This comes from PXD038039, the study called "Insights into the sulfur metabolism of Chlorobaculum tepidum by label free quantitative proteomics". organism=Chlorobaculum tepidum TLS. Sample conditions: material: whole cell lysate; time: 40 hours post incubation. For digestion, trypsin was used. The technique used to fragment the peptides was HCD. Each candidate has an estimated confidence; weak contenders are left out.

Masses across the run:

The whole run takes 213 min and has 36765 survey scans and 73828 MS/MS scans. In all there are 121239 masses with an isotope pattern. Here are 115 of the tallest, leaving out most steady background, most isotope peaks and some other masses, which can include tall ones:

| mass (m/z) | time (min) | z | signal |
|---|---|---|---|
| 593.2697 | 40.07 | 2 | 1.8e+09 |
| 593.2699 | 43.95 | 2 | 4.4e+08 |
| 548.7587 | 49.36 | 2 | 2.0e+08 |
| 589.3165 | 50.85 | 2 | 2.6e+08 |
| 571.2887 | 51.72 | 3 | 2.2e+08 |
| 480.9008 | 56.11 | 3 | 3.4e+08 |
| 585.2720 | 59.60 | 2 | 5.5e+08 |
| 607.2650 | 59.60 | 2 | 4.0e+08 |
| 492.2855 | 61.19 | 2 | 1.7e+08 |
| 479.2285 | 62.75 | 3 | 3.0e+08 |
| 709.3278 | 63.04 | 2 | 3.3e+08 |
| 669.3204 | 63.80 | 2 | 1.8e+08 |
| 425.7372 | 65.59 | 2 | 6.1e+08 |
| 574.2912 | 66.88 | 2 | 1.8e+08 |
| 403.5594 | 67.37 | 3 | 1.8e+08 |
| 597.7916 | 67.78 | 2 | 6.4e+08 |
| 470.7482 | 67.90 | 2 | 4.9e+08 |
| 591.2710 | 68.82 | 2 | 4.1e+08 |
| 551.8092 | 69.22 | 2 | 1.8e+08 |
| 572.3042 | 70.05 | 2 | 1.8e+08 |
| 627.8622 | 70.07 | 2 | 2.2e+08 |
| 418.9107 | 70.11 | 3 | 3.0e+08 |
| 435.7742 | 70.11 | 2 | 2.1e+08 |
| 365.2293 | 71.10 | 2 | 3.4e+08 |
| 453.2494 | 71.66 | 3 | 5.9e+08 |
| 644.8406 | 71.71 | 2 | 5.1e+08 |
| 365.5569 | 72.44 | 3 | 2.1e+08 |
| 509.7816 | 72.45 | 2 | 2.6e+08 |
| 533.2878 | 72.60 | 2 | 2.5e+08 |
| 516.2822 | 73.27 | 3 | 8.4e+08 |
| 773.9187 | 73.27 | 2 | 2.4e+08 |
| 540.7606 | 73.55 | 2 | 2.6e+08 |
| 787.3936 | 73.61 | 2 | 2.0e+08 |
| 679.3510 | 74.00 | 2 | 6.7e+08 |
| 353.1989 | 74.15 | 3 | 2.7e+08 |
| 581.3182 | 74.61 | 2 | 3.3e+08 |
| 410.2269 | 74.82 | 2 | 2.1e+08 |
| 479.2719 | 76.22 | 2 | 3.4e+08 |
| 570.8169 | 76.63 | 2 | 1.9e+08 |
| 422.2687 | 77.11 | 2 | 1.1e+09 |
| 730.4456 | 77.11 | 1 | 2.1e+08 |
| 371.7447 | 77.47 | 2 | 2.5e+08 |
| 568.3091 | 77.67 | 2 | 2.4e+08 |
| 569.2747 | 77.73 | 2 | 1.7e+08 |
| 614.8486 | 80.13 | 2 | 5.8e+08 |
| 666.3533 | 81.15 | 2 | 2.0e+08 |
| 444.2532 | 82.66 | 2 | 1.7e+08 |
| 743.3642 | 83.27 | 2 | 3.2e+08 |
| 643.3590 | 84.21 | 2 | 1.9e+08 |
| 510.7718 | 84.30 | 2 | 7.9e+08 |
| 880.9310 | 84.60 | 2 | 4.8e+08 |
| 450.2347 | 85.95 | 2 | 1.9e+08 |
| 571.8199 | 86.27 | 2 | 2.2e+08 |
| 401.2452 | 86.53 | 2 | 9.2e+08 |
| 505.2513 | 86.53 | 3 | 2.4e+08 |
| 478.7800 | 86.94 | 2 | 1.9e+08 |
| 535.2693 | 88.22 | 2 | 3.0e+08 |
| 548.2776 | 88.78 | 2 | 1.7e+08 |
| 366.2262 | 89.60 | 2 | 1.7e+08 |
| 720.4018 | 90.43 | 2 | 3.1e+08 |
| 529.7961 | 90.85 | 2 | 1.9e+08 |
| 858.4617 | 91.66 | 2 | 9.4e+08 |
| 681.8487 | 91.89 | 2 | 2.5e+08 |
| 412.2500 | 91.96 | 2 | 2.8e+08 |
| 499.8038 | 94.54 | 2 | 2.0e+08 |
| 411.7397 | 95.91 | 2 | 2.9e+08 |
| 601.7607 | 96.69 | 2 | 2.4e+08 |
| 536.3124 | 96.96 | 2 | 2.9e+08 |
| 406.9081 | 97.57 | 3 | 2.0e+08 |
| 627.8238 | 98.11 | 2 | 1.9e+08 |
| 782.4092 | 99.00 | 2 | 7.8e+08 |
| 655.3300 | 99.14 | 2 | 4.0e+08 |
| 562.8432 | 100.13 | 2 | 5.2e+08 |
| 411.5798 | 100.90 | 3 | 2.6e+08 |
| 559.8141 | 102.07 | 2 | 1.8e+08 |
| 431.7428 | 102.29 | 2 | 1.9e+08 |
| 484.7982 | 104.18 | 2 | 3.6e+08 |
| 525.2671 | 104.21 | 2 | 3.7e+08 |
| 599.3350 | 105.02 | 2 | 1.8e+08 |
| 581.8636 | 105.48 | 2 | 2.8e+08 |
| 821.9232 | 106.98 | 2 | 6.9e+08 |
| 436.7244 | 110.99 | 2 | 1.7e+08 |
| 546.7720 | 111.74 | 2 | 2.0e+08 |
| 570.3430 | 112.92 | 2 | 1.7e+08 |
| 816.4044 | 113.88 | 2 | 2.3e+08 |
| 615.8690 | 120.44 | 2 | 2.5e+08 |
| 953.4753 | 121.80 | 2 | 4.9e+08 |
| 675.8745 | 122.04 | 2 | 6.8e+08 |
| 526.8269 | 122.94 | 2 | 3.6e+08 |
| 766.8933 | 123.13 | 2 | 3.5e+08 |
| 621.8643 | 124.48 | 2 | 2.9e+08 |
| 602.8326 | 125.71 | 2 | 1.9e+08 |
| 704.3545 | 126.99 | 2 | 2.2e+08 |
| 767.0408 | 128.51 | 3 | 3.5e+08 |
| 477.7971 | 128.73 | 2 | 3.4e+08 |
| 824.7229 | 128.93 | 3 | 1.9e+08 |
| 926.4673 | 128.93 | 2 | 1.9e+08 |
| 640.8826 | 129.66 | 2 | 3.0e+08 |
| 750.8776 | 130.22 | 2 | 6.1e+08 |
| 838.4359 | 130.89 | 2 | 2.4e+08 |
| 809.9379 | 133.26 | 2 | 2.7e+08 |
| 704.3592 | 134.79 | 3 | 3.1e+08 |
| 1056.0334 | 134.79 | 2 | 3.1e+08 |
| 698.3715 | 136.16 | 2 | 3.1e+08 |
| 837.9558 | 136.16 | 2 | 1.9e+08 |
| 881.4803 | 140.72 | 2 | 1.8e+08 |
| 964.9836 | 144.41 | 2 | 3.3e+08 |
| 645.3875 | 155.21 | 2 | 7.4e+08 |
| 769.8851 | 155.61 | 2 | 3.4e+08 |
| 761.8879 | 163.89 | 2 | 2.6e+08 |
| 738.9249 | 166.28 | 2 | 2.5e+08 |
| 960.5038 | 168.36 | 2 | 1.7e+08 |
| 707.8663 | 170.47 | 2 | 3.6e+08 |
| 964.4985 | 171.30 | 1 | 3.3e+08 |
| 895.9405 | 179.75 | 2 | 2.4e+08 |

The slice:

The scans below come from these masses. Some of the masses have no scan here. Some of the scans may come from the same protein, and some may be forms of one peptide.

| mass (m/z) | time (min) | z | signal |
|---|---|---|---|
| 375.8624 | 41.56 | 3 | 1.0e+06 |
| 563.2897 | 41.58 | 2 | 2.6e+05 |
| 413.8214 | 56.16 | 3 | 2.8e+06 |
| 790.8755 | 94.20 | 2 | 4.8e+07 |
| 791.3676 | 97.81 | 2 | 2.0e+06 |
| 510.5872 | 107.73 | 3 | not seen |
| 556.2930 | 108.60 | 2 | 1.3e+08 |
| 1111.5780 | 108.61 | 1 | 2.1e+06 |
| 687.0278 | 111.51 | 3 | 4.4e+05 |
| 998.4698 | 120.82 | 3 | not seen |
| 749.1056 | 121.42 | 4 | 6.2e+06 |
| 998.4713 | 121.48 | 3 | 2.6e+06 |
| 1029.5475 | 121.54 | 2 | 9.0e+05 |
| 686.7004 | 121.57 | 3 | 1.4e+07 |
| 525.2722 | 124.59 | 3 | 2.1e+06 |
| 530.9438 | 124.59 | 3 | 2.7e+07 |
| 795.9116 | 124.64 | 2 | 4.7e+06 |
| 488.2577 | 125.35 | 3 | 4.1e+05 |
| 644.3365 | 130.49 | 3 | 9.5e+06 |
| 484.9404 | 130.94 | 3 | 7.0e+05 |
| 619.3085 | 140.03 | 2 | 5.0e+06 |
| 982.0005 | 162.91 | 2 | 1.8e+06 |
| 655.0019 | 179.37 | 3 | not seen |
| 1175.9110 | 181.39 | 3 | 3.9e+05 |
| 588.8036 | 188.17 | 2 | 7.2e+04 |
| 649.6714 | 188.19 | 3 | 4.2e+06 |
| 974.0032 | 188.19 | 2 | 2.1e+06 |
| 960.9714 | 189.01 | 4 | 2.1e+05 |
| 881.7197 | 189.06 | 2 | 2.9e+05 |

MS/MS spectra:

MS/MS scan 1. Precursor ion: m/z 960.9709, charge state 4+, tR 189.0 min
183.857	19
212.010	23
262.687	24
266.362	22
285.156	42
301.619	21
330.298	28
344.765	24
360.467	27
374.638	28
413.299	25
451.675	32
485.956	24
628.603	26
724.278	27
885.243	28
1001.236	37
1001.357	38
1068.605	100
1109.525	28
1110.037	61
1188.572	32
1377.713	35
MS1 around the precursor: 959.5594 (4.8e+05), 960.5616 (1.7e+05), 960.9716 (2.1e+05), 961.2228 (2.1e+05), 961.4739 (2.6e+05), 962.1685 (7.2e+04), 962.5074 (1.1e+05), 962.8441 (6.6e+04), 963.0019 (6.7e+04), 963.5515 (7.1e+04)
Assigned peaks:
m/z 285.16: b3
m/z 1068.61: y9
m/z 1109.53: y20(2+)
m/z 1188.57: y22(2+)
m/z 1377.71: y12
Sequences that fit:
  GVQFMLDAVIDYLASPVDDGEVEGHDPKTEEPIVR | uncertain, 60%
Source protein: Elongation factor G (fusA-1, Q8KAG9), if the peptide is right

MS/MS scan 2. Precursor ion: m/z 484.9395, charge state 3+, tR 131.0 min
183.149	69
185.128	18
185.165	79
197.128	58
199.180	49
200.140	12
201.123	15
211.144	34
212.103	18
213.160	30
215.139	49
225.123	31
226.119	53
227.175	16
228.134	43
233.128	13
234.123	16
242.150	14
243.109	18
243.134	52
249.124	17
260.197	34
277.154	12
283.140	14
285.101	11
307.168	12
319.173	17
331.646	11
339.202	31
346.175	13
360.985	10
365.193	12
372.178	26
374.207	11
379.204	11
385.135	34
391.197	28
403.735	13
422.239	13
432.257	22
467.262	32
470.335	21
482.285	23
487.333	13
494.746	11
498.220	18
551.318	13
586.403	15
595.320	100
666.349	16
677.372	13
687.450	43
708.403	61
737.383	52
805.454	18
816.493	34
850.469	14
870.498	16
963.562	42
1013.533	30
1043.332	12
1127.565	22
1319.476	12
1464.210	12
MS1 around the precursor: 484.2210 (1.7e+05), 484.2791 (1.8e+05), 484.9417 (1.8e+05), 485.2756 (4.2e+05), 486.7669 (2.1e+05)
Assigned peaks:
m/z 200.14: a3
m/z 228.13: b3
m/z 482.29: y8(2+)
m/z 487.33: y4
m/z 586.40: y5
m/z 687.45: y6
m/z 816.49: y7
m/z 963.56: y8
Sequences that fit:
  VGANFFETVKAIR isolated at M+1 | probable, 90%
Source protein: Elongation factor G (fusA-1, Q8KAG9)

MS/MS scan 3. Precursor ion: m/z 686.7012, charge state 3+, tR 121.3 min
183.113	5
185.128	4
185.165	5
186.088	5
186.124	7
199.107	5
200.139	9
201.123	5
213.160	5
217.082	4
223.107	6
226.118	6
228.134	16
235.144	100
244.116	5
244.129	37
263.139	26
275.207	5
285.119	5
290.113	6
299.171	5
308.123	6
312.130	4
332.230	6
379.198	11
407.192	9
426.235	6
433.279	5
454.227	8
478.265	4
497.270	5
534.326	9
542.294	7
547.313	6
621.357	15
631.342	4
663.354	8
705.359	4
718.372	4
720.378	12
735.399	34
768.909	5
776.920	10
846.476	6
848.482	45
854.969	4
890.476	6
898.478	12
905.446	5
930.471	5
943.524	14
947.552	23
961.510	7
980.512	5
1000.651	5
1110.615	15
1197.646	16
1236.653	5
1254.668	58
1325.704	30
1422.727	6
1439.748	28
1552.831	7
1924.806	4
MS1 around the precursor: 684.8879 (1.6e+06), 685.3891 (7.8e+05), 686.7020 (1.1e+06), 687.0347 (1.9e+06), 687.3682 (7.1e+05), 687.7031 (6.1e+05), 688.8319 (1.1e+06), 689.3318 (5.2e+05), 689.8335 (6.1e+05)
Assigned peaks:
m/z 185.17: internal-VL-CO
m/z 186.09: internal-NA
m/z 186.12: internal-GK
m/z 200.14: internal-LN-CO
m/z 213.16: internal-VL
m/z 226.12: internal-SGV-H2O
m/z 228.13: internal-LN
m/z 235.14: a2
m/z 244.13: internal-SGV
m/z 263.14: b2
m/z 275.21: y2
m/z 290.11: internal-YSG-H2O
m/z 299.17: internal-LNA
m/z 308.12: internal-YSG
m/z 332.23: y3
m/z 379.20: a4
m/z 407.19: b4
m/z 433.28: y4
m/z 534.33: y5
m/z 621.36: y6
m/z 663.35: y13(2+)
m/z 718.37: y7-NH3
m/z 720.38: y14(2+)
m/z 735.40: y7
m/z 776.92: y15(2+)
m/z 848.48: y8
m/z 854.97: y17(2+)
m/z 898.48: y18(2+)
m/z 930.47: b10-H2O
m/z 947.55: y9
m/z 1110.62: y10
m/z 1197.65: y11
m/z 1236.65: y12-H2O
m/z 1254.67: y12
m/z 1325.70: y13
m/z 1422.73: y14-NH3
m/z 1439.75: y14
m/z 1552.83: y15
Sequences that fit:
  VYSGVLNAGSYVLNSTTGKK | secure, 99%
Source protein: Elongation factor G (fusA-1, Q8KAG9)

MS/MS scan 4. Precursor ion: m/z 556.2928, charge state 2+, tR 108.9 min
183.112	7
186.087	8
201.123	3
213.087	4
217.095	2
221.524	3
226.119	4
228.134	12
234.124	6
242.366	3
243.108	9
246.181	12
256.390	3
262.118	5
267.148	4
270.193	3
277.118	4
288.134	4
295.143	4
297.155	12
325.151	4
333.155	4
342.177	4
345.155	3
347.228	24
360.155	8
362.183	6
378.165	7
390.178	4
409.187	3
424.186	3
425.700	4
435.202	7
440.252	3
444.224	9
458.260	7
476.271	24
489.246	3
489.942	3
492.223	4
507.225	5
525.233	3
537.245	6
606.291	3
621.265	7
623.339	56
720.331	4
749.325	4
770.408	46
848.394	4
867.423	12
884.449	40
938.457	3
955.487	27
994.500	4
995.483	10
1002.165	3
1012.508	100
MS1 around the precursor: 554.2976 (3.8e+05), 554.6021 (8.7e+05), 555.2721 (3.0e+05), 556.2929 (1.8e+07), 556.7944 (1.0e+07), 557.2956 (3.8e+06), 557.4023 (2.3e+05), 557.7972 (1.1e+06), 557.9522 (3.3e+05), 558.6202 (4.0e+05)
Assigned peaks:
m/z 183.11: internal-TV-H2O
m/z 186.09: internal-AN
m/z 201.12: internal-TV
m/z 228.13: b3
m/z 234.12: internal-NF-CO
m/z 243.11: internal-GAN
m/z 246.18: y2
m/z 262.12: internal-NF
m/z 267.15: internal-FF-CO
m/z 277.12: internal-FE
m/z 295.14: internal-FF
m/z 325.15: b4-NH3
m/z 333.16: internal-ANF
m/z 342.18: b4
m/z 347.23: y3
m/z 360.16: internal-FET-H2O
m/z 378.17: internal-FET
m/z 390.18: internal-GANF
m/z 409.19: internal-NFF
m/z 424.19: internal-FFE
m/z 458.26: y4-H2O
m/z 476.27: y4
m/z 489.25: b5
m/z 525.23: internal-FFET
m/z 623.34: y5
m/z 770.41: y6
m/z 848.39: b8-H2O
m/z 867.42: y7-NH3
m/z 884.45: y7
m/z 938.46: y8-NH3
m/z 955.49: y8
m/z 994.50: y9-H2O
m/z 995.48: y9-NH3
m/z 1012.51: y9
Sequences that fit:
  VGANFFETVK | secure, 99%
Source protein: Elongation factor G (fusA-1, Q8KAG9)

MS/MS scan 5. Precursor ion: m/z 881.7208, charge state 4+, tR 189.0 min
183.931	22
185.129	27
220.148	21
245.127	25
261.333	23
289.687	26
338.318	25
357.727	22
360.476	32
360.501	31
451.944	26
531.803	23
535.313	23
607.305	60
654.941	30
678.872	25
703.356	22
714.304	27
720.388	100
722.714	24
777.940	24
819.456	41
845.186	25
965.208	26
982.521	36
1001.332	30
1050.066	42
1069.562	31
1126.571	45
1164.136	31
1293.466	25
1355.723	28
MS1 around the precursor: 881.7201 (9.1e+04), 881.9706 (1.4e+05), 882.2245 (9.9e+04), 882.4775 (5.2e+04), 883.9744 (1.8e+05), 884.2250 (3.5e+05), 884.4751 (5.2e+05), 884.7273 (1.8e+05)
Assigned peaks:
m/z 185.13: b2
m/z 245.13: internal-PF
m/z 607.31: y6
m/z 703.36: y7-NH3
m/z 720.39: y7
m/z 819.46: y8
m/z 982.52: y9
m/z 1050.07: b19(2+)
m/z 1069.56: y10
m/z 1126.57: y11
Sequences that fit:
  IATDPFVGKLTFFRVYSGVLNAGSYVLNSTTGK isolated at M+1 | favoured, 75%
  IATDPFVGKLTFFRVYSGVLN(+0.98)AGSYVLNSTTGK | outside chance, 10%
Source protein: Elongation factor G (fusA-1, Q8KAG9)

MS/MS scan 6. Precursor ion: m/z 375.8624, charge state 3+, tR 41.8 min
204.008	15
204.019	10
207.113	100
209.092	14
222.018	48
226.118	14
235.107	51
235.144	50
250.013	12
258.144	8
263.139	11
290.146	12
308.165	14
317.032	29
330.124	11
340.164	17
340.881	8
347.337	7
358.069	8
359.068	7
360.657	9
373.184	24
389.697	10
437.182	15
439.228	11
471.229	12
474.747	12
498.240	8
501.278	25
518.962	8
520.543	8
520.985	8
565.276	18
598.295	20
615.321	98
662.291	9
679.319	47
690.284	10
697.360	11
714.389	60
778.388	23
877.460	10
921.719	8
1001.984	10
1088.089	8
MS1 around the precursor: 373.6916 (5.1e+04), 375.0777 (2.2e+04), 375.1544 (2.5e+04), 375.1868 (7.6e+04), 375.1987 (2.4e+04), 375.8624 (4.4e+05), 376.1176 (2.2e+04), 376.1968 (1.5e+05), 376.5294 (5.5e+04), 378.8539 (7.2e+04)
Assigned peaks:
m/z 290.15: y2
m/z 308.17: y5-CH4SO(2+)
m/z 340.16: y5(2+)
m/z 373.18: y3-CH4SO
m/z 389.70: y6(2+)
m/z 437.18: y3
m/z 439.23: y7-CH4SO(2+)
m/z 471.23: y7(2+)
m/z 498.24: y8-NH3(2+)
m/z 501.28: y4-CH4SO
m/z 565.28: y4
m/z 615.32: y5-CH4SO
m/z 662.29: y5-NH3
m/z 679.32: y5
m/z 714.39: y6-CH4SO
m/z 778.39: y6
Sequences that fit:
  IAYVNKM(+15.99)DR | secure, 99%
Source protein: Elongation factor G (fusA-1, Q8KAG9)

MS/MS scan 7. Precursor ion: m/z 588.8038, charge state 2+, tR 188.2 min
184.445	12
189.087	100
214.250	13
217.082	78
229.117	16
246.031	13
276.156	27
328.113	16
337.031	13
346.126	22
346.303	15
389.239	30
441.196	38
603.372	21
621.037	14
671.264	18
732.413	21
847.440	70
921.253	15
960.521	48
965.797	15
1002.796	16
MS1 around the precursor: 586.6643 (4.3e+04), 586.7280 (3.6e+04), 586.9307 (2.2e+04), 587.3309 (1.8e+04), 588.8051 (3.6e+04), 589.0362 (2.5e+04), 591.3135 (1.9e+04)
Assigned peaks:
m/z 189.09: a2
m/z 217.08: b2
m/z 229.12: internal-LD
m/z 276.16: y2
m/z 328.11: internal-DET-H2O
m/z 346.13: internal-DET
m/z 389.24: y3
m/z 603.37: y5
m/z 732.41: y6
m/z 847.44: y7
m/z 960.52: y8
Sequences that fit:
  SELDETLLEK | secure, 99%
Source protein: Elongation factor G (fusA-1, Q8KAG9)

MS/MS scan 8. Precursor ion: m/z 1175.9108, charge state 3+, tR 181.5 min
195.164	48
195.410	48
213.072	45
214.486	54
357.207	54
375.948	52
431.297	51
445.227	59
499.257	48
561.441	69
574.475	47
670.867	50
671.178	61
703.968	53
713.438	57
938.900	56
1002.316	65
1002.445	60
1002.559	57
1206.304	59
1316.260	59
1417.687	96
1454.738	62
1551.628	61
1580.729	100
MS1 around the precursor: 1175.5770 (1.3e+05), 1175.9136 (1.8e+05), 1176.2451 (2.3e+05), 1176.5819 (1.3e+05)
Assigned peaks: none
Sequences that fit: unassigned

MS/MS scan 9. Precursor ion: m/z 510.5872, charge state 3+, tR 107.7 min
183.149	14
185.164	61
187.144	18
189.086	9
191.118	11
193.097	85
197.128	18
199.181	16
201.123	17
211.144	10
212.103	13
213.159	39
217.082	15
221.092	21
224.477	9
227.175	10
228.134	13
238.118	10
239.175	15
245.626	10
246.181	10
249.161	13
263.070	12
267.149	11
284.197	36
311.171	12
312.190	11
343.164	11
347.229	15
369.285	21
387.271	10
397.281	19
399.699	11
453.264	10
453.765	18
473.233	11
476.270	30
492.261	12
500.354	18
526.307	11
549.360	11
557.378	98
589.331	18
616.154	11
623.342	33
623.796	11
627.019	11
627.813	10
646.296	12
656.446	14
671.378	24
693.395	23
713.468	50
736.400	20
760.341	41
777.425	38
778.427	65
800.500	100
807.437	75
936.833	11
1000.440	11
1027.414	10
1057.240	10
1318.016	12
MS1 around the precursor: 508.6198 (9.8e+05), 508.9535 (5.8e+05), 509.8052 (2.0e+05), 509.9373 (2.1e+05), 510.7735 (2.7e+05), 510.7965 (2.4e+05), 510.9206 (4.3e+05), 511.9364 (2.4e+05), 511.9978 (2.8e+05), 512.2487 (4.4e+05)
Against scan 4, this peptide measures about 418.17 Da heavier. Shared peaks include that scan's y2, y3, y4 and y5. Shifted by that mass: scan 4's b3 to 646.30 (b6 here), b4 to 760.34 (b7 here).
Assigned peaks:
m/z 246.18: y2
m/z 263.07: b2
m/z 347.23: y3
m/z 476.27: y4
m/z 623.34: y5
m/z 646.30: b6
m/z 760.34: b7
Sequences that fit:
  M(+15.99)DRVGANFFETVK | probable, 90%
Source protein: Elongation factor G (fusA-1, Q8KAG9)

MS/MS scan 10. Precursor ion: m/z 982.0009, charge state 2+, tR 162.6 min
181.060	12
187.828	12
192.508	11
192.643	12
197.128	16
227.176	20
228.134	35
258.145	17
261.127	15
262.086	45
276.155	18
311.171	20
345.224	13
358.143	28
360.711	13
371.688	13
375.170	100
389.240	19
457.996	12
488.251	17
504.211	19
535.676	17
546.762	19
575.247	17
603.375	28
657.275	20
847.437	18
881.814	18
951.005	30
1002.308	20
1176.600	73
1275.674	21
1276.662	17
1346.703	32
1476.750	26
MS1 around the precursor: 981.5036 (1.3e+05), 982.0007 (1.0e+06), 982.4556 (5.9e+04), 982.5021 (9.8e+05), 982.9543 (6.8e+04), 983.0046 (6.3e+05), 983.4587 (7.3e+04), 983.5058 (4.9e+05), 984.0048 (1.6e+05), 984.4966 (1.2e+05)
Compared with scan 7, the neutral mass is about 786.39 Da heavier. The peaks in common include scan 7's y2, y3, y5 and y7.
Assigned peaks:
m/z 227.18: internal-LL
m/z 228.13: b2
m/z 258.15: y2-H2O
m/z 261.13: internal-M(+15.99)L
m/z 262.09: internal-NM(+15.99)
m/z 276.16: y2
m/z 311.17: b3-CH4SO
m/z 358.14: b3-NH3
m/z 375.17: b3
m/z 389.24: y3
m/z 488.25: b4
m/z 504.21: internal-NM(+15.99)LE
m/z 603.38: y5
m/z 847.44: y7
m/z 1176.60: y10
m/z 1275.67: y11
m/z 1346.70: y12
Sequences that fit:
  INM(+15.99)LEAVSELDETLLEK | secure, 99%
Source protein: Elongation factor G (fusA-1, Q8KAG9)

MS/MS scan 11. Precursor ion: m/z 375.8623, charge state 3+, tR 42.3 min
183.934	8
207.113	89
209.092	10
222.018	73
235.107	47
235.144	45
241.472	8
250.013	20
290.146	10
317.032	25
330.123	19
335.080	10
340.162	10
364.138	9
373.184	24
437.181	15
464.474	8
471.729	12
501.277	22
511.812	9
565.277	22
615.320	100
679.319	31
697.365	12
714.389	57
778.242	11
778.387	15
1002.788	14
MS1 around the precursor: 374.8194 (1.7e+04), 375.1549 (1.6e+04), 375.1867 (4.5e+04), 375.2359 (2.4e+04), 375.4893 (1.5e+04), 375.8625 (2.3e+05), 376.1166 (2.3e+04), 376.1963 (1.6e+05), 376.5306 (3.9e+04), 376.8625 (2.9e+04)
The same precursor as scan 6. Recurring here: that scan's y2, y3, y4, y5, y5(2+) and y6.
Assigned peaks:
m/z 290.15: y2
m/z 340.16: y5(2+)
m/z 373.18: y3-CH4SO
m/z 437.18: y3
m/z 501.28: y4-CH4SO
m/z 565.28: y4
m/z 615.32: y5-CH4SO
m/z 679.32: y5
m/z 714.39: y6-CH4SO
m/z 778.39: y6
Sequences that fit:
  IAYVNKM(+15.99)DR | probable, 90%
Source protein: Elongation factor G (fusA-1, Q8KAG9)

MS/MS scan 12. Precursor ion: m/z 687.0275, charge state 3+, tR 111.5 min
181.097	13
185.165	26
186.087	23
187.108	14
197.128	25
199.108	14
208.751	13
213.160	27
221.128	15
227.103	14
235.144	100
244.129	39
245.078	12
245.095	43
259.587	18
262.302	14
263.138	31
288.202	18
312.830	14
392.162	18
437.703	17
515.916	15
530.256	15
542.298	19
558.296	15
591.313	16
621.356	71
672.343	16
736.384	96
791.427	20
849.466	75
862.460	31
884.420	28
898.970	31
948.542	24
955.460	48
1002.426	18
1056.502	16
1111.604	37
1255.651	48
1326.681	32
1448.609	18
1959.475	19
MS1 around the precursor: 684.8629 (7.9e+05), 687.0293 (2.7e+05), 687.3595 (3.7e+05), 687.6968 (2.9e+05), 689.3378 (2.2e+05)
Relative to scan 3, the neutral mass is about 0.98 Da heavier. Shared peaks include that scan's b2 and y6. Shifted by that mass: that scan's y7 to 736.38, y8 to 849.47, y9 to 948.54, y10 to 1111.60, y12 to 1255.65.
Assigned peaks:
m/z 185.17: internal-VL-CO
m/z 186.09: internal-NA
m/z 213.16: internal-VL
m/z 235.14: a2
m/z 244.13: internal-SGV
m/z 263.14: b2
m/z 621.36: y6
m/z 736.38: y7
m/z 849.47: y8
m/z 898.97: y18(2+)
m/z 948.54: y9
m/z 1111.60: y10
m/z 1255.65: y12
m/z 1326.68: y13
Sequences that fit:
  VYSGVLNAGSYVLN(+0.98)STTGKK | probable, 90%
Source protein: Elongation factor G (fusA-1, Q8KAG9)

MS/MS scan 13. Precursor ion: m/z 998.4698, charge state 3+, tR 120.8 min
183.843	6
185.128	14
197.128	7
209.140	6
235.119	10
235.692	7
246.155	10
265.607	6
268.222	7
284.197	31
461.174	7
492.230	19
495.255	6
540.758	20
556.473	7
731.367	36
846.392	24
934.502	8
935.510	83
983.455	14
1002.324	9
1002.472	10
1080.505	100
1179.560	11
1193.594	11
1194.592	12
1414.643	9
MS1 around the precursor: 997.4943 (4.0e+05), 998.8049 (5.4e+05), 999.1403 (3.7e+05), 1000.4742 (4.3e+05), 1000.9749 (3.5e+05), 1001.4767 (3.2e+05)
Assigned peaks:
m/z 235.12: internal-PH
m/z 246.16: y2
m/z 284.20: b3
m/z 492.23: y8(2+)
m/z 540.76: y9(2+)
m/z 731.37: y6
m/z 846.39: y7
m/z 983.46: y8
m/z 1080.51: y9
m/z 1179.56: b11
m/z 1193.59: y10
m/z 1194.59: y10+i
Sequences that fit:
  GIIYDKEDGSTYTEVEIPHDLENEAR | probable, 90%
Source protein: Elongation factor G (fusA-1, Q8KAG9)

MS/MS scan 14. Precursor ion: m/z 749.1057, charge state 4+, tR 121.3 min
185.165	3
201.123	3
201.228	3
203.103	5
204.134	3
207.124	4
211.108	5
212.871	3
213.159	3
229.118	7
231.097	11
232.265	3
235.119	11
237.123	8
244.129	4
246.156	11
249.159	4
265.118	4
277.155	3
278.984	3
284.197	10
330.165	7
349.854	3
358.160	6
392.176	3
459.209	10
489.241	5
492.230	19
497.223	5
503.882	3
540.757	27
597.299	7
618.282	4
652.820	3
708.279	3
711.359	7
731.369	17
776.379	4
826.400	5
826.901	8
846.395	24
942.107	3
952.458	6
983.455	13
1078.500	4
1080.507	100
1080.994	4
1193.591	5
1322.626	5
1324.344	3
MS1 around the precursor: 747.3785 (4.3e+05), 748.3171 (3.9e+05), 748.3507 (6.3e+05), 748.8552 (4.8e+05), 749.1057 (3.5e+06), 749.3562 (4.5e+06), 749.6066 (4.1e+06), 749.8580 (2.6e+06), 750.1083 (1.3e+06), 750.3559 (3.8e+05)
Same neutral mass as scan 13, in a different charge state. Shared peaks include scan 13's y2, y6, y7, y8, y8(2+), y9, y9(2+) and y10.
Assigned peaks:
m/z 201.12: internal-EV-CO
m/z 203.10: internal-TE-CO
m/z 207.12: internal-PH-CO
m/z 211.11: internal-EV-H2O
m/z 229.12: internal-EV
m/z 231.10: internal-TE
m/z 235.12: internal-PH
m/z 237.12: internal-TY-CO
m/z 244.13: internal-DK
m/z 246.16: y2
m/z 249.16: internal-IY-CO
m/z 265.12: internal-TY
m/z 277.16: internal-IY
m/z 284.20: b3
m/z 330.17: internal-TEV
m/z 358.16: internal-EVE
m/z 459.21: internal-TEVE
m/z 489.24: y4
m/z 492.23: y8(2+)
m/z 540.76: y9(2+)
m/z 597.30: y10(2+)
m/z 618.28: y5
m/z 652.82: y11-H2O(2+)
m/z 711.36: y12(2+)
m/z 731.37: y6
m/z 826.40: y14(2+)
m/z 826.90: y14(2+)+i
m/z 846.40: y7
m/z 983.46: y8
m/z 1078.50: b10
m/z 1080.51: y9
m/z 1193.59: y10
m/z 1322.63: y11
Sequences that fit:
  GIIYDKEDGSTYTEVEIPHDLENEAR | secure, 99%
Source protein: Elongation factor G (fusA-1, Q8KAG9)

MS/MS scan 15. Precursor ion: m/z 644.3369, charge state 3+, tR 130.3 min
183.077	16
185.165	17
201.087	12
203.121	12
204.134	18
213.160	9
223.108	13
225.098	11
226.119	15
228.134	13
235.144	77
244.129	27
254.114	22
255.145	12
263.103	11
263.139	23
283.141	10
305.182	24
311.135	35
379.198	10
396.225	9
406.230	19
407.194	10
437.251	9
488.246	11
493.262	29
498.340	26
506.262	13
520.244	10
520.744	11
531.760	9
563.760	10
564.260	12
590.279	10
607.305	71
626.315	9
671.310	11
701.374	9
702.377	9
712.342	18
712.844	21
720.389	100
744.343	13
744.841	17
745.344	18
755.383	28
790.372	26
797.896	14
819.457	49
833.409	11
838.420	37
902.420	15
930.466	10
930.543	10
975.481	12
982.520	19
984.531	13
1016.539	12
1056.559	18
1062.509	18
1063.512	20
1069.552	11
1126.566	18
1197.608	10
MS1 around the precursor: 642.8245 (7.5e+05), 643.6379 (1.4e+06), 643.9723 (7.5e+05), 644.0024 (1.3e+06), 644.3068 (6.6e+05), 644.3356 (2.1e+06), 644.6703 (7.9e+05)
Assigned peaks:
m/z 185.17: internal-VL-CO
m/z 204.13: y2
m/z 213.16: internal-VL
m/z 226.12: internal-SGV-H2O
m/z 228.13: internal-LN
m/z 235.14: a2
m/z 244.13: internal-SGV
m/z 263.14: b2
m/z 305.18: y3
m/z 379.20: a4
m/z 406.23: y4
m/z 407.19: b4
m/z 488.25: b5-H2O
m/z 493.26: y5
m/z 506.26: b5
m/z 590.28: y6-NH3
m/z 607.31: y6
m/z 702.38: y7-H2O
m/z 720.39: y7
m/z 819.46: y8
m/z 930.47: b10-H2O
m/z 982.52: y9
m/z 1069.55: y10
m/z 1126.57: y11
m/z 1197.61: y12
Sequences that fit:
  VYSGVLNAGSYVLNSTTGK isolated at M+1 | secure, 99%
Source protein: Elongation factor G (fusA-1, Q8KAG9)

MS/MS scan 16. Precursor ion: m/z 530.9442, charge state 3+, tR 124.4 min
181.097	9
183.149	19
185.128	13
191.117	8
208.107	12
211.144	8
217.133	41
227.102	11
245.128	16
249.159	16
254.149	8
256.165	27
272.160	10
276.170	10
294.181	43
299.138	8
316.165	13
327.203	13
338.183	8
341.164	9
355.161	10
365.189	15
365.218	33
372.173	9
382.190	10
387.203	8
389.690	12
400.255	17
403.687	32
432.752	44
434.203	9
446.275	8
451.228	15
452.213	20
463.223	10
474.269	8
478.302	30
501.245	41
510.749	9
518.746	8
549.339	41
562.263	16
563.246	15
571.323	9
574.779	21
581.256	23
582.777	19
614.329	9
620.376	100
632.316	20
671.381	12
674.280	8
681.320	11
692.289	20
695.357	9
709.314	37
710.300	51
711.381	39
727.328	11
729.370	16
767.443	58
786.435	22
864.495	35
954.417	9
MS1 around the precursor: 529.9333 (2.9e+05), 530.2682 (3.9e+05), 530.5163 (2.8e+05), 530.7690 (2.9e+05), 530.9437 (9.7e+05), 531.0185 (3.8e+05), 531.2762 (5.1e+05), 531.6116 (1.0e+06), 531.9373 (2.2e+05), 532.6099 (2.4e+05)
Assigned peaks:
m/z 185.13: internal-AL
m/z 208.11: b2-H2O
m/z 217.13: internal-PF-CO
m/z 227.10: internal-EP
m/z 245.13: internal-PF
m/z 256.17: internal-AAL
m/z 276.17: y2-H2O
m/z 294.18: y2
m/z 316.17: internal-PFA
m/z 327.20: internal-AALA
m/z 355.16: b6-H2O(2+)
m/z 365.22: y3
m/z 387.20: internal-PFAA
m/z 403.69: b7-H2O(2+)
m/z 432.75: y8(2+)
m/z 451.23: b4-H2O
m/z 452.21: b4-NH3
m/z 478.30: y4
m/z 549.34: y5
m/z 571.32: internal-PFAALA
m/z 581.26: b5-NH3
m/z 620.38: y6
m/z 709.31: b6-H2O
m/z 710.30: b6-NH3
m/z 727.33: b6
m/z 767.44: y7
m/z 864.50: y8
m/z 954.42: b8-NH3
Sequences that fit:
  QPKDEEPFAALAFK | secure, 99%
Source protein: Elongation factor G (fusA-1, Q8KAG9)

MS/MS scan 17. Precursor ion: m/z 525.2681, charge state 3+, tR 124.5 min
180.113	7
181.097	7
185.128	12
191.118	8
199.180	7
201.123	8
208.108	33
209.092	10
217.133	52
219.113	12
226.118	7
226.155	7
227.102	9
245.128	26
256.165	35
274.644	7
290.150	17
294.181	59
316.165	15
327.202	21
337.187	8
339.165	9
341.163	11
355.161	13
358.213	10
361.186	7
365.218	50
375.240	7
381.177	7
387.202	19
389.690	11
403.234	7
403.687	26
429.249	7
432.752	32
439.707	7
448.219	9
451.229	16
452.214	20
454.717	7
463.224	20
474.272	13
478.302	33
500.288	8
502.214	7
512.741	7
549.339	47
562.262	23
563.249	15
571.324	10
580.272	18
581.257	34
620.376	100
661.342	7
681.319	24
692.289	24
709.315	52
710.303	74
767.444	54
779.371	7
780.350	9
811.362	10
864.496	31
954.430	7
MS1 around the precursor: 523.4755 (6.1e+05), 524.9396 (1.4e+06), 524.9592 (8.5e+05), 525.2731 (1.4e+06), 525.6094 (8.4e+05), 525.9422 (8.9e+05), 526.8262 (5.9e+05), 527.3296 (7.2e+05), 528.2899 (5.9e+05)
Relative to scan 16, the neutral mass is about 17.03 Da lighter. Shared peaks include that scan's y2, y3, y4, y5, y6, y7, y8 and y8(2+). Shifted by that mass: that scan's b6 to 710.30.
Assigned peaks:
m/z 181.10: a2
m/z 185.13: internal-AL
m/z 191.12: internal-FA-CO
m/z 209.09: b2
m/z 217.13: internal-PF-CO
m/z 219.11: internal-FA
m/z 226.16: internal-PK
m/z 227.10: internal-EP
m/z 245.13: internal-PF
m/z 256.17: internal-AAL
m/z 290.15: internal-FAA
m/z 294.18: y2
m/z 316.17: internal-PFA
m/z 327.20: internal-AALA
m/z 337.19: b3
m/z 365.22: y3
m/z 387.20: internal-PFAA
m/z 403.23: internal-FAAL
m/z 432.75: y8(2+)
m/z 452.21: b4
m/z 478.30: y4
m/z 500.29: internal-PFAAL
m/z 502.21: internal-KDEE
m/z 549.34: y5
m/z 563.25: b5-H2O
m/z 571.32: internal-PFAALA
m/z 581.26: b5
m/z 620.38: y6
m/z 692.29: b6-H2O
m/z 710.30: b6
m/z 767.44: y7
m/z 864.50: y8
Sequences that fit:
  (-17.03)-QPKDEEPFAALAFK | secure, 99%
Source protein: Elongation factor G (fusA-1, Q8KAG9)

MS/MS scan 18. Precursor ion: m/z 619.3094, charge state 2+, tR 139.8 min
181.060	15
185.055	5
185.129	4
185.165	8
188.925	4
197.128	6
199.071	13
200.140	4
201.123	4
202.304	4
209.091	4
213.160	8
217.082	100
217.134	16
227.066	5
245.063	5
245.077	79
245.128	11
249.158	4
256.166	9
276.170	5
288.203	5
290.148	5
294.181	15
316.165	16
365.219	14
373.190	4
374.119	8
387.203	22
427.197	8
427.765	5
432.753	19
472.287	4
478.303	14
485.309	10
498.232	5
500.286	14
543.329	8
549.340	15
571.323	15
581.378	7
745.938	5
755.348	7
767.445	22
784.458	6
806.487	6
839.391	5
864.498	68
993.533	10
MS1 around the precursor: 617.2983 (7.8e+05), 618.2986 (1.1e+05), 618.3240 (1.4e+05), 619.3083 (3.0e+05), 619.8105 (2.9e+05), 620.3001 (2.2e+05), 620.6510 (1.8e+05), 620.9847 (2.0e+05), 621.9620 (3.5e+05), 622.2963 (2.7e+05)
Compared with scan 16, this peptide measures about 353.21 Da lighter. Recurring here: scan 16's y2, y3, y4, y5, y7, y8 and y8(2+). Shifted by that mass: that scan's b6 to 374.12 (b3 here).
Assigned peaks:
m/z 185.13: internal-AL
m/z 217.08: a2
m/z 217.13: internal-PF-CO
m/z 227.07: b2-H2O
m/z 245.08: b2
m/z 245.13: internal-PF
m/z 256.17: internal-AAL
m/z 276.17: y2-H2O
m/z 290.15: internal-FAA
m/z 294.18: y2
m/z 316.17: internal-PFA
m/z 365.22: y3
m/z 374.12: b3
m/z 387.20: internal-PFAA
m/z 432.75: y8(2+)
m/z 478.30: y4
m/z 500.29: internal-PFAAL
m/z 549.34: y5
m/z 571.32: internal-PFAALA
m/z 767.45: y7
m/z 864.50: y8
m/z 993.53: y9
Sequences that fit:
  DEEPFAALAFK | secure, 99%
Source protein: Elongation factor G (fusA-1, Q8KAG9)

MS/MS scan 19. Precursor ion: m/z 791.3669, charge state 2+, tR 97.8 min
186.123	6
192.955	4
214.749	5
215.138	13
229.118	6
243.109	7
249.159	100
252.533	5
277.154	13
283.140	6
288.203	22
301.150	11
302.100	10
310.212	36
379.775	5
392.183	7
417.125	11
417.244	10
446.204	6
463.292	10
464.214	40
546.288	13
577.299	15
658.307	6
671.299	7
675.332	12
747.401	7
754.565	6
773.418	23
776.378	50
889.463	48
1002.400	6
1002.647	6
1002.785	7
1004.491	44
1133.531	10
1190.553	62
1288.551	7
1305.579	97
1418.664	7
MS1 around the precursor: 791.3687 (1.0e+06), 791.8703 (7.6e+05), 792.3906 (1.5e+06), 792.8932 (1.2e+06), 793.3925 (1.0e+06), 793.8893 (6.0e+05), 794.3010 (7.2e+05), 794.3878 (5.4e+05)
Assigned peaks:
m/z 215.14: internal-IT
m/z 229.12: internal-LN(+0.98)
m/z 249.16: a2
m/z 277.15: b2
m/z 288.20: y2
m/z 302.10: internal-N(+0.98)GE
m/z 392.18: b3
m/z 417.13: internal-N(+0.98)GED
m/z 417.24: y3
m/z 546.29: y4
m/z 658.31: y5-NH3
m/z 675.33: y5
m/z 776.38: y6
m/z 889.46: y7
m/z 1004.49: y8
m/z 1133.53: y9
m/z 1190.55: y10
m/z 1288.55: y11-NH3
m/z 1305.58: y11
m/z 1418.66: y12
Sequences that fit:
  YLN(+0.98)GEDITEEEIR | secure, 99%
Source protein: Elongation factor G (fusA-1, Q8KAG9)

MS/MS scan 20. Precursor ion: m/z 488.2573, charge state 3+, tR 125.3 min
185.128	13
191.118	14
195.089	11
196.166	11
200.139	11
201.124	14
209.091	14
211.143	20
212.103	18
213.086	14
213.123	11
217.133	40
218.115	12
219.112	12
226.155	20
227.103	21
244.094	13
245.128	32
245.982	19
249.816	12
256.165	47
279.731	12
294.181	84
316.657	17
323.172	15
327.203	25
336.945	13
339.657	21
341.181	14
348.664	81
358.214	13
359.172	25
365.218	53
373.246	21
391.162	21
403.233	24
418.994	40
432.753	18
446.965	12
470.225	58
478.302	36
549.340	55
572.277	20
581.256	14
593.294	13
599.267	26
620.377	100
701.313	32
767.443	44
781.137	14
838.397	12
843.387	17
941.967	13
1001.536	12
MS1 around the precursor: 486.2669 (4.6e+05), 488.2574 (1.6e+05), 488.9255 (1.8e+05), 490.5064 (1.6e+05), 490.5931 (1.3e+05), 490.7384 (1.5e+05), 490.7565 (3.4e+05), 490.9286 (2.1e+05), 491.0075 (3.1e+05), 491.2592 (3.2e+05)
Against scan 16, the neutral mass is about 128.06 Da lighter. Recurring here: scan 16's y2, y3, y4, y5, y6, y7 and y8(2+). Moved by the same mass: that scan's b6 to 599.27 (b5 here).
Assigned peaks:
m/z 185.13: internal-AL
m/z 191.12: internal-FA-CO
m/z 217.13: internal-PF-CO
m/z 219.11: internal-FA
m/z 226.16: b2
m/z 227.10: b4-NH3(2+)
m/z 245.13: internal-PF
m/z 256.17: internal-AAL
m/z 294.18: y2
m/z 323.17: b3-H2O
m/z 327.20: internal-AALA
m/z 339.66: b6-H2O(2+)
m/z 341.18: b3
m/z 348.66: b6(2+)
m/z 365.22: y3
m/z 403.23: internal-FAAL
m/z 432.75: y8(2+)
m/z 470.23: b4
m/z 478.30: y4
m/z 549.34: y5
m/z 581.26: b5-H2O
m/z 599.27: b5
m/z 620.38: y6
m/z 767.44: y7
m/z 843.39: b7
Sequences that fit:
  PKDEEPFAALAFK | secure, 99%
Source protein: Elongation factor G (fusA-1, Q8KAG9)

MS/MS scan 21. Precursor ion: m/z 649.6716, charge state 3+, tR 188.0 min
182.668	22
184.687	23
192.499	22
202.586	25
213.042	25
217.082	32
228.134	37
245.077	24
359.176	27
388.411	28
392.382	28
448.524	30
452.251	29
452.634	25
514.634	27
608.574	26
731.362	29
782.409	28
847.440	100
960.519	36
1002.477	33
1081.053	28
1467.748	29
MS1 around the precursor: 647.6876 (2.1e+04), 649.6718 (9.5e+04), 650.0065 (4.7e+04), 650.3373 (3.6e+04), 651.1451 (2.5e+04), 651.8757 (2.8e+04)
Against scan 10, the neutral mass is about 15.99 Da lighter. Shared peaks include that scan's b2 and y7. Shifted by that mass: that scan's b3 to 359.18.
Assigned peaks:
m/z 228.13: b2
m/z 359.18: b3
m/z 847.44: y7
m/z 960.52: y8
Sequences that fit:
  INMLEAVSELDETLLEK | probable, 90%
Source protein: Elongation factor G (fusA-1, Q8KAG9)

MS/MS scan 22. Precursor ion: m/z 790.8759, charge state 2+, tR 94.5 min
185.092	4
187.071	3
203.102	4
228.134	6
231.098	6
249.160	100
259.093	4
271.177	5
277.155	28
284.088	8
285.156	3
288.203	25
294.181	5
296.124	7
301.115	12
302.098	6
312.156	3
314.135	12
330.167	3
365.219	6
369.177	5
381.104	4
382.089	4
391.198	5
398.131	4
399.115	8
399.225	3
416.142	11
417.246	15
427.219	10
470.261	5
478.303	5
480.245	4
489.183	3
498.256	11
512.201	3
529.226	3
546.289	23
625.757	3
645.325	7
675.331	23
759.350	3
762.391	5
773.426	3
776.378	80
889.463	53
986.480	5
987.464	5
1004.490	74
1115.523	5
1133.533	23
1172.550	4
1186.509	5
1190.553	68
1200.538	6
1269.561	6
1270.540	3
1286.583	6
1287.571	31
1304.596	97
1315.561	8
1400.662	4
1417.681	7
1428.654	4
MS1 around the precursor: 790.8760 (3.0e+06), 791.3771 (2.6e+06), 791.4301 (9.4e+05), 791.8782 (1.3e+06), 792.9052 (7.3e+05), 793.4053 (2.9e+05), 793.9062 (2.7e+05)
Against scan 19, the neutral mass is about 0.98 Da lighter. Recurring here: that scan's y3, y4, y5, y6, y7, y8, y9 and y10. Moved by the same mass: scan 19's b3 to 391.20, y11 to 1304.60, y12 to 1417.68.
Assigned peaks:
m/z 187.07: internal-GE
m/z 203.10: internal-TE-CO
m/z 228.13: internal-LN
m/z 231.10: internal-TE
m/z 249.16: a2
m/z 259.09: internal-EE
m/z 271.18: y2-NH3
m/z 277.16: b2
m/z 284.09: internal-GED-H2O
m/z 285.16: internal-LNG
m/z 288.20: y2
m/z 301.12: internal-NGE
m/z 302.10: internal-GED
m/z 312.16: internal-DIT-H2O
m/z 330.17: internal-DIT
m/z 391.20: b3
m/z 416.14: internal-NGED
m/z 417.25: y3
m/z 489.18: internal-TEEE
m/z 546.29: y4
m/z 675.33: y5
m/z 759.35: y6-NH3
m/z 776.38: y6
m/z 889.46: y7
m/z 986.48: y8-H2O
m/z 987.46: y8-NH3
m/z 1004.49: y8
m/z 1115.52: y9-H2O
m/z 1133.53: y9
m/z 1172.55: y10-H2O
m/z 1190.55: y10
m/z 1286.58: y11-H2O
m/z 1287.57: y11-NH3
m/z 1304.60: y11
m/z 1400.66: y12-NH3
m/z 1417.68: y12
Sequences that fit:
  YLNGEDITEEEIR | secure, 99%
Source protein: Elongation factor G (fusA-1, Q8KAG9)

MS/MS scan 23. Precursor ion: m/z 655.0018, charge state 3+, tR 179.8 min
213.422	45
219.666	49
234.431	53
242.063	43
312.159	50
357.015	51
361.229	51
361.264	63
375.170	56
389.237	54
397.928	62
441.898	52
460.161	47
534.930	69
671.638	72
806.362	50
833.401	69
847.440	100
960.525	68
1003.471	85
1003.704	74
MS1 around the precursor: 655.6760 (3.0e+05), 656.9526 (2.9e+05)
The same neutral mass as scan 10, in a different charge state, but 17 min later. Shared peaks include scan 10's b3, y3 and y7.
Assigned peaks:
m/z 375.17: b3
m/z 389.24: y3
m/z 847.44: y7
m/z 960.53: y8
m/z 1003.47: b9
Sequences that fit:
  INM(+15.99)LEAVSELDETLLEK | probable, 90%
Source protein: Elongation factor G (fusA-1, Q8KAG9)

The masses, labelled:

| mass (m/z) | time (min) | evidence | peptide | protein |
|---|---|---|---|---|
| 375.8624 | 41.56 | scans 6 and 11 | IAYVNKM(+15.99)DR | fusA-1 |
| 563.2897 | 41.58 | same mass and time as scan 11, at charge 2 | IAYVNKM(+15.99)DR | fusA-1 |
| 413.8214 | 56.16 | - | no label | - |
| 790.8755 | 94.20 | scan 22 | YLNGEDITEEEIR | fusA-1 |
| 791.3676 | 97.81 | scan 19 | YLN(+0.98)GEDITEEEIR | fusA-1 |
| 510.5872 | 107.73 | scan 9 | M(+15.99)DRVGANFFETVK | fusA-1 |
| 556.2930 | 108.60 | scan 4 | VGANFFETVK | fusA-1 |
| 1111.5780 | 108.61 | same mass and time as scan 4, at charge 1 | VGANFFETVK | fusA-1 |
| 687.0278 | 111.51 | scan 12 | VYSGVLNAGSYVLN(+0.98)STTGKK | fusA-1 |
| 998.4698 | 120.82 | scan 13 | GIIYDKEDGSTYTEVEIPHDLENEAR | fusA-1 |
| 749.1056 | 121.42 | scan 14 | GIIYDKEDGSTYTEVEIPHDLENEAR | fusA-1 |
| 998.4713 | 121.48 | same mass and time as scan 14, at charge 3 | GIIYDKEDGSTYTEVEIPHDLENEAR | fusA-1 |
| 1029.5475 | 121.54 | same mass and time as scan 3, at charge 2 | VYSGVLNAGSYVLNSTTGKK | fusA-1 |
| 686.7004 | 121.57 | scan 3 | VYSGVLNAGSYVLNSTTGKK | fusA-1 |
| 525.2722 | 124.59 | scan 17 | (-17.03)-QPKDEEPFAALAFK | fusA-1 |
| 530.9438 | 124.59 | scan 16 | QPKDEEPFAALAFK | fusA-1 |
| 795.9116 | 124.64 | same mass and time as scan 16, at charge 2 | QPKDEEPFAALAFK | fusA-1 |
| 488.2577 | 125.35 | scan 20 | PKDEEPFAALAFK | fusA-1 |
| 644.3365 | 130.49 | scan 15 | VYSGVLNAGSYVLNSTTGK isolated at M+1 | fusA-1 |
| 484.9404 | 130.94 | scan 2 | VGANFFETVKAIR isolated at M+1 | fusA-1 |
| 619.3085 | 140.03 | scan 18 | DEEPFAALAFK | fusA-1 |
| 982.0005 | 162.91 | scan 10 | INM(+15.99)LEAVSELDETLLEK | fusA-1 |
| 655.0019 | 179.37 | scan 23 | INM(+15.99)LEAVSELDETLLEK | fusA-1 |
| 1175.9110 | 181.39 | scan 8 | no label | - |
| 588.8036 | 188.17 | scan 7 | SELDETLLEK | fusA-1 |
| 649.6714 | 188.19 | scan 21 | INMLEAVSELDETLLEK | fusA-1 |
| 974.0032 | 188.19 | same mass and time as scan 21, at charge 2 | INMLEAVSELDETLLEK | fusA-1 |
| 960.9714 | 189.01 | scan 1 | GVQFMLDAVIDYLASPVDDGEVEGHDPKTEEPIVR (uncertain) | fusA-1, if the peptide is right |
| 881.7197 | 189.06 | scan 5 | IATDPFVGKLTFFRVYSGVLNAGSYVLNSTTGK isolated at M+1 (uncertain) | fusA-1 |

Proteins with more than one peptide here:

- Scans 2, 3, 4, 5, 6, 7, 9, 10, 11, 12, 13, 14, 15, 16, 17, 18, 19, 20, 21, 22 and 23: 14 peptides of Elongation factor G (fusA-1, Q8KAG9). These scans cover residues 140-161, 192-217, 221-250 and 310-357 of its 704 residues. Scan 1 may belong here too.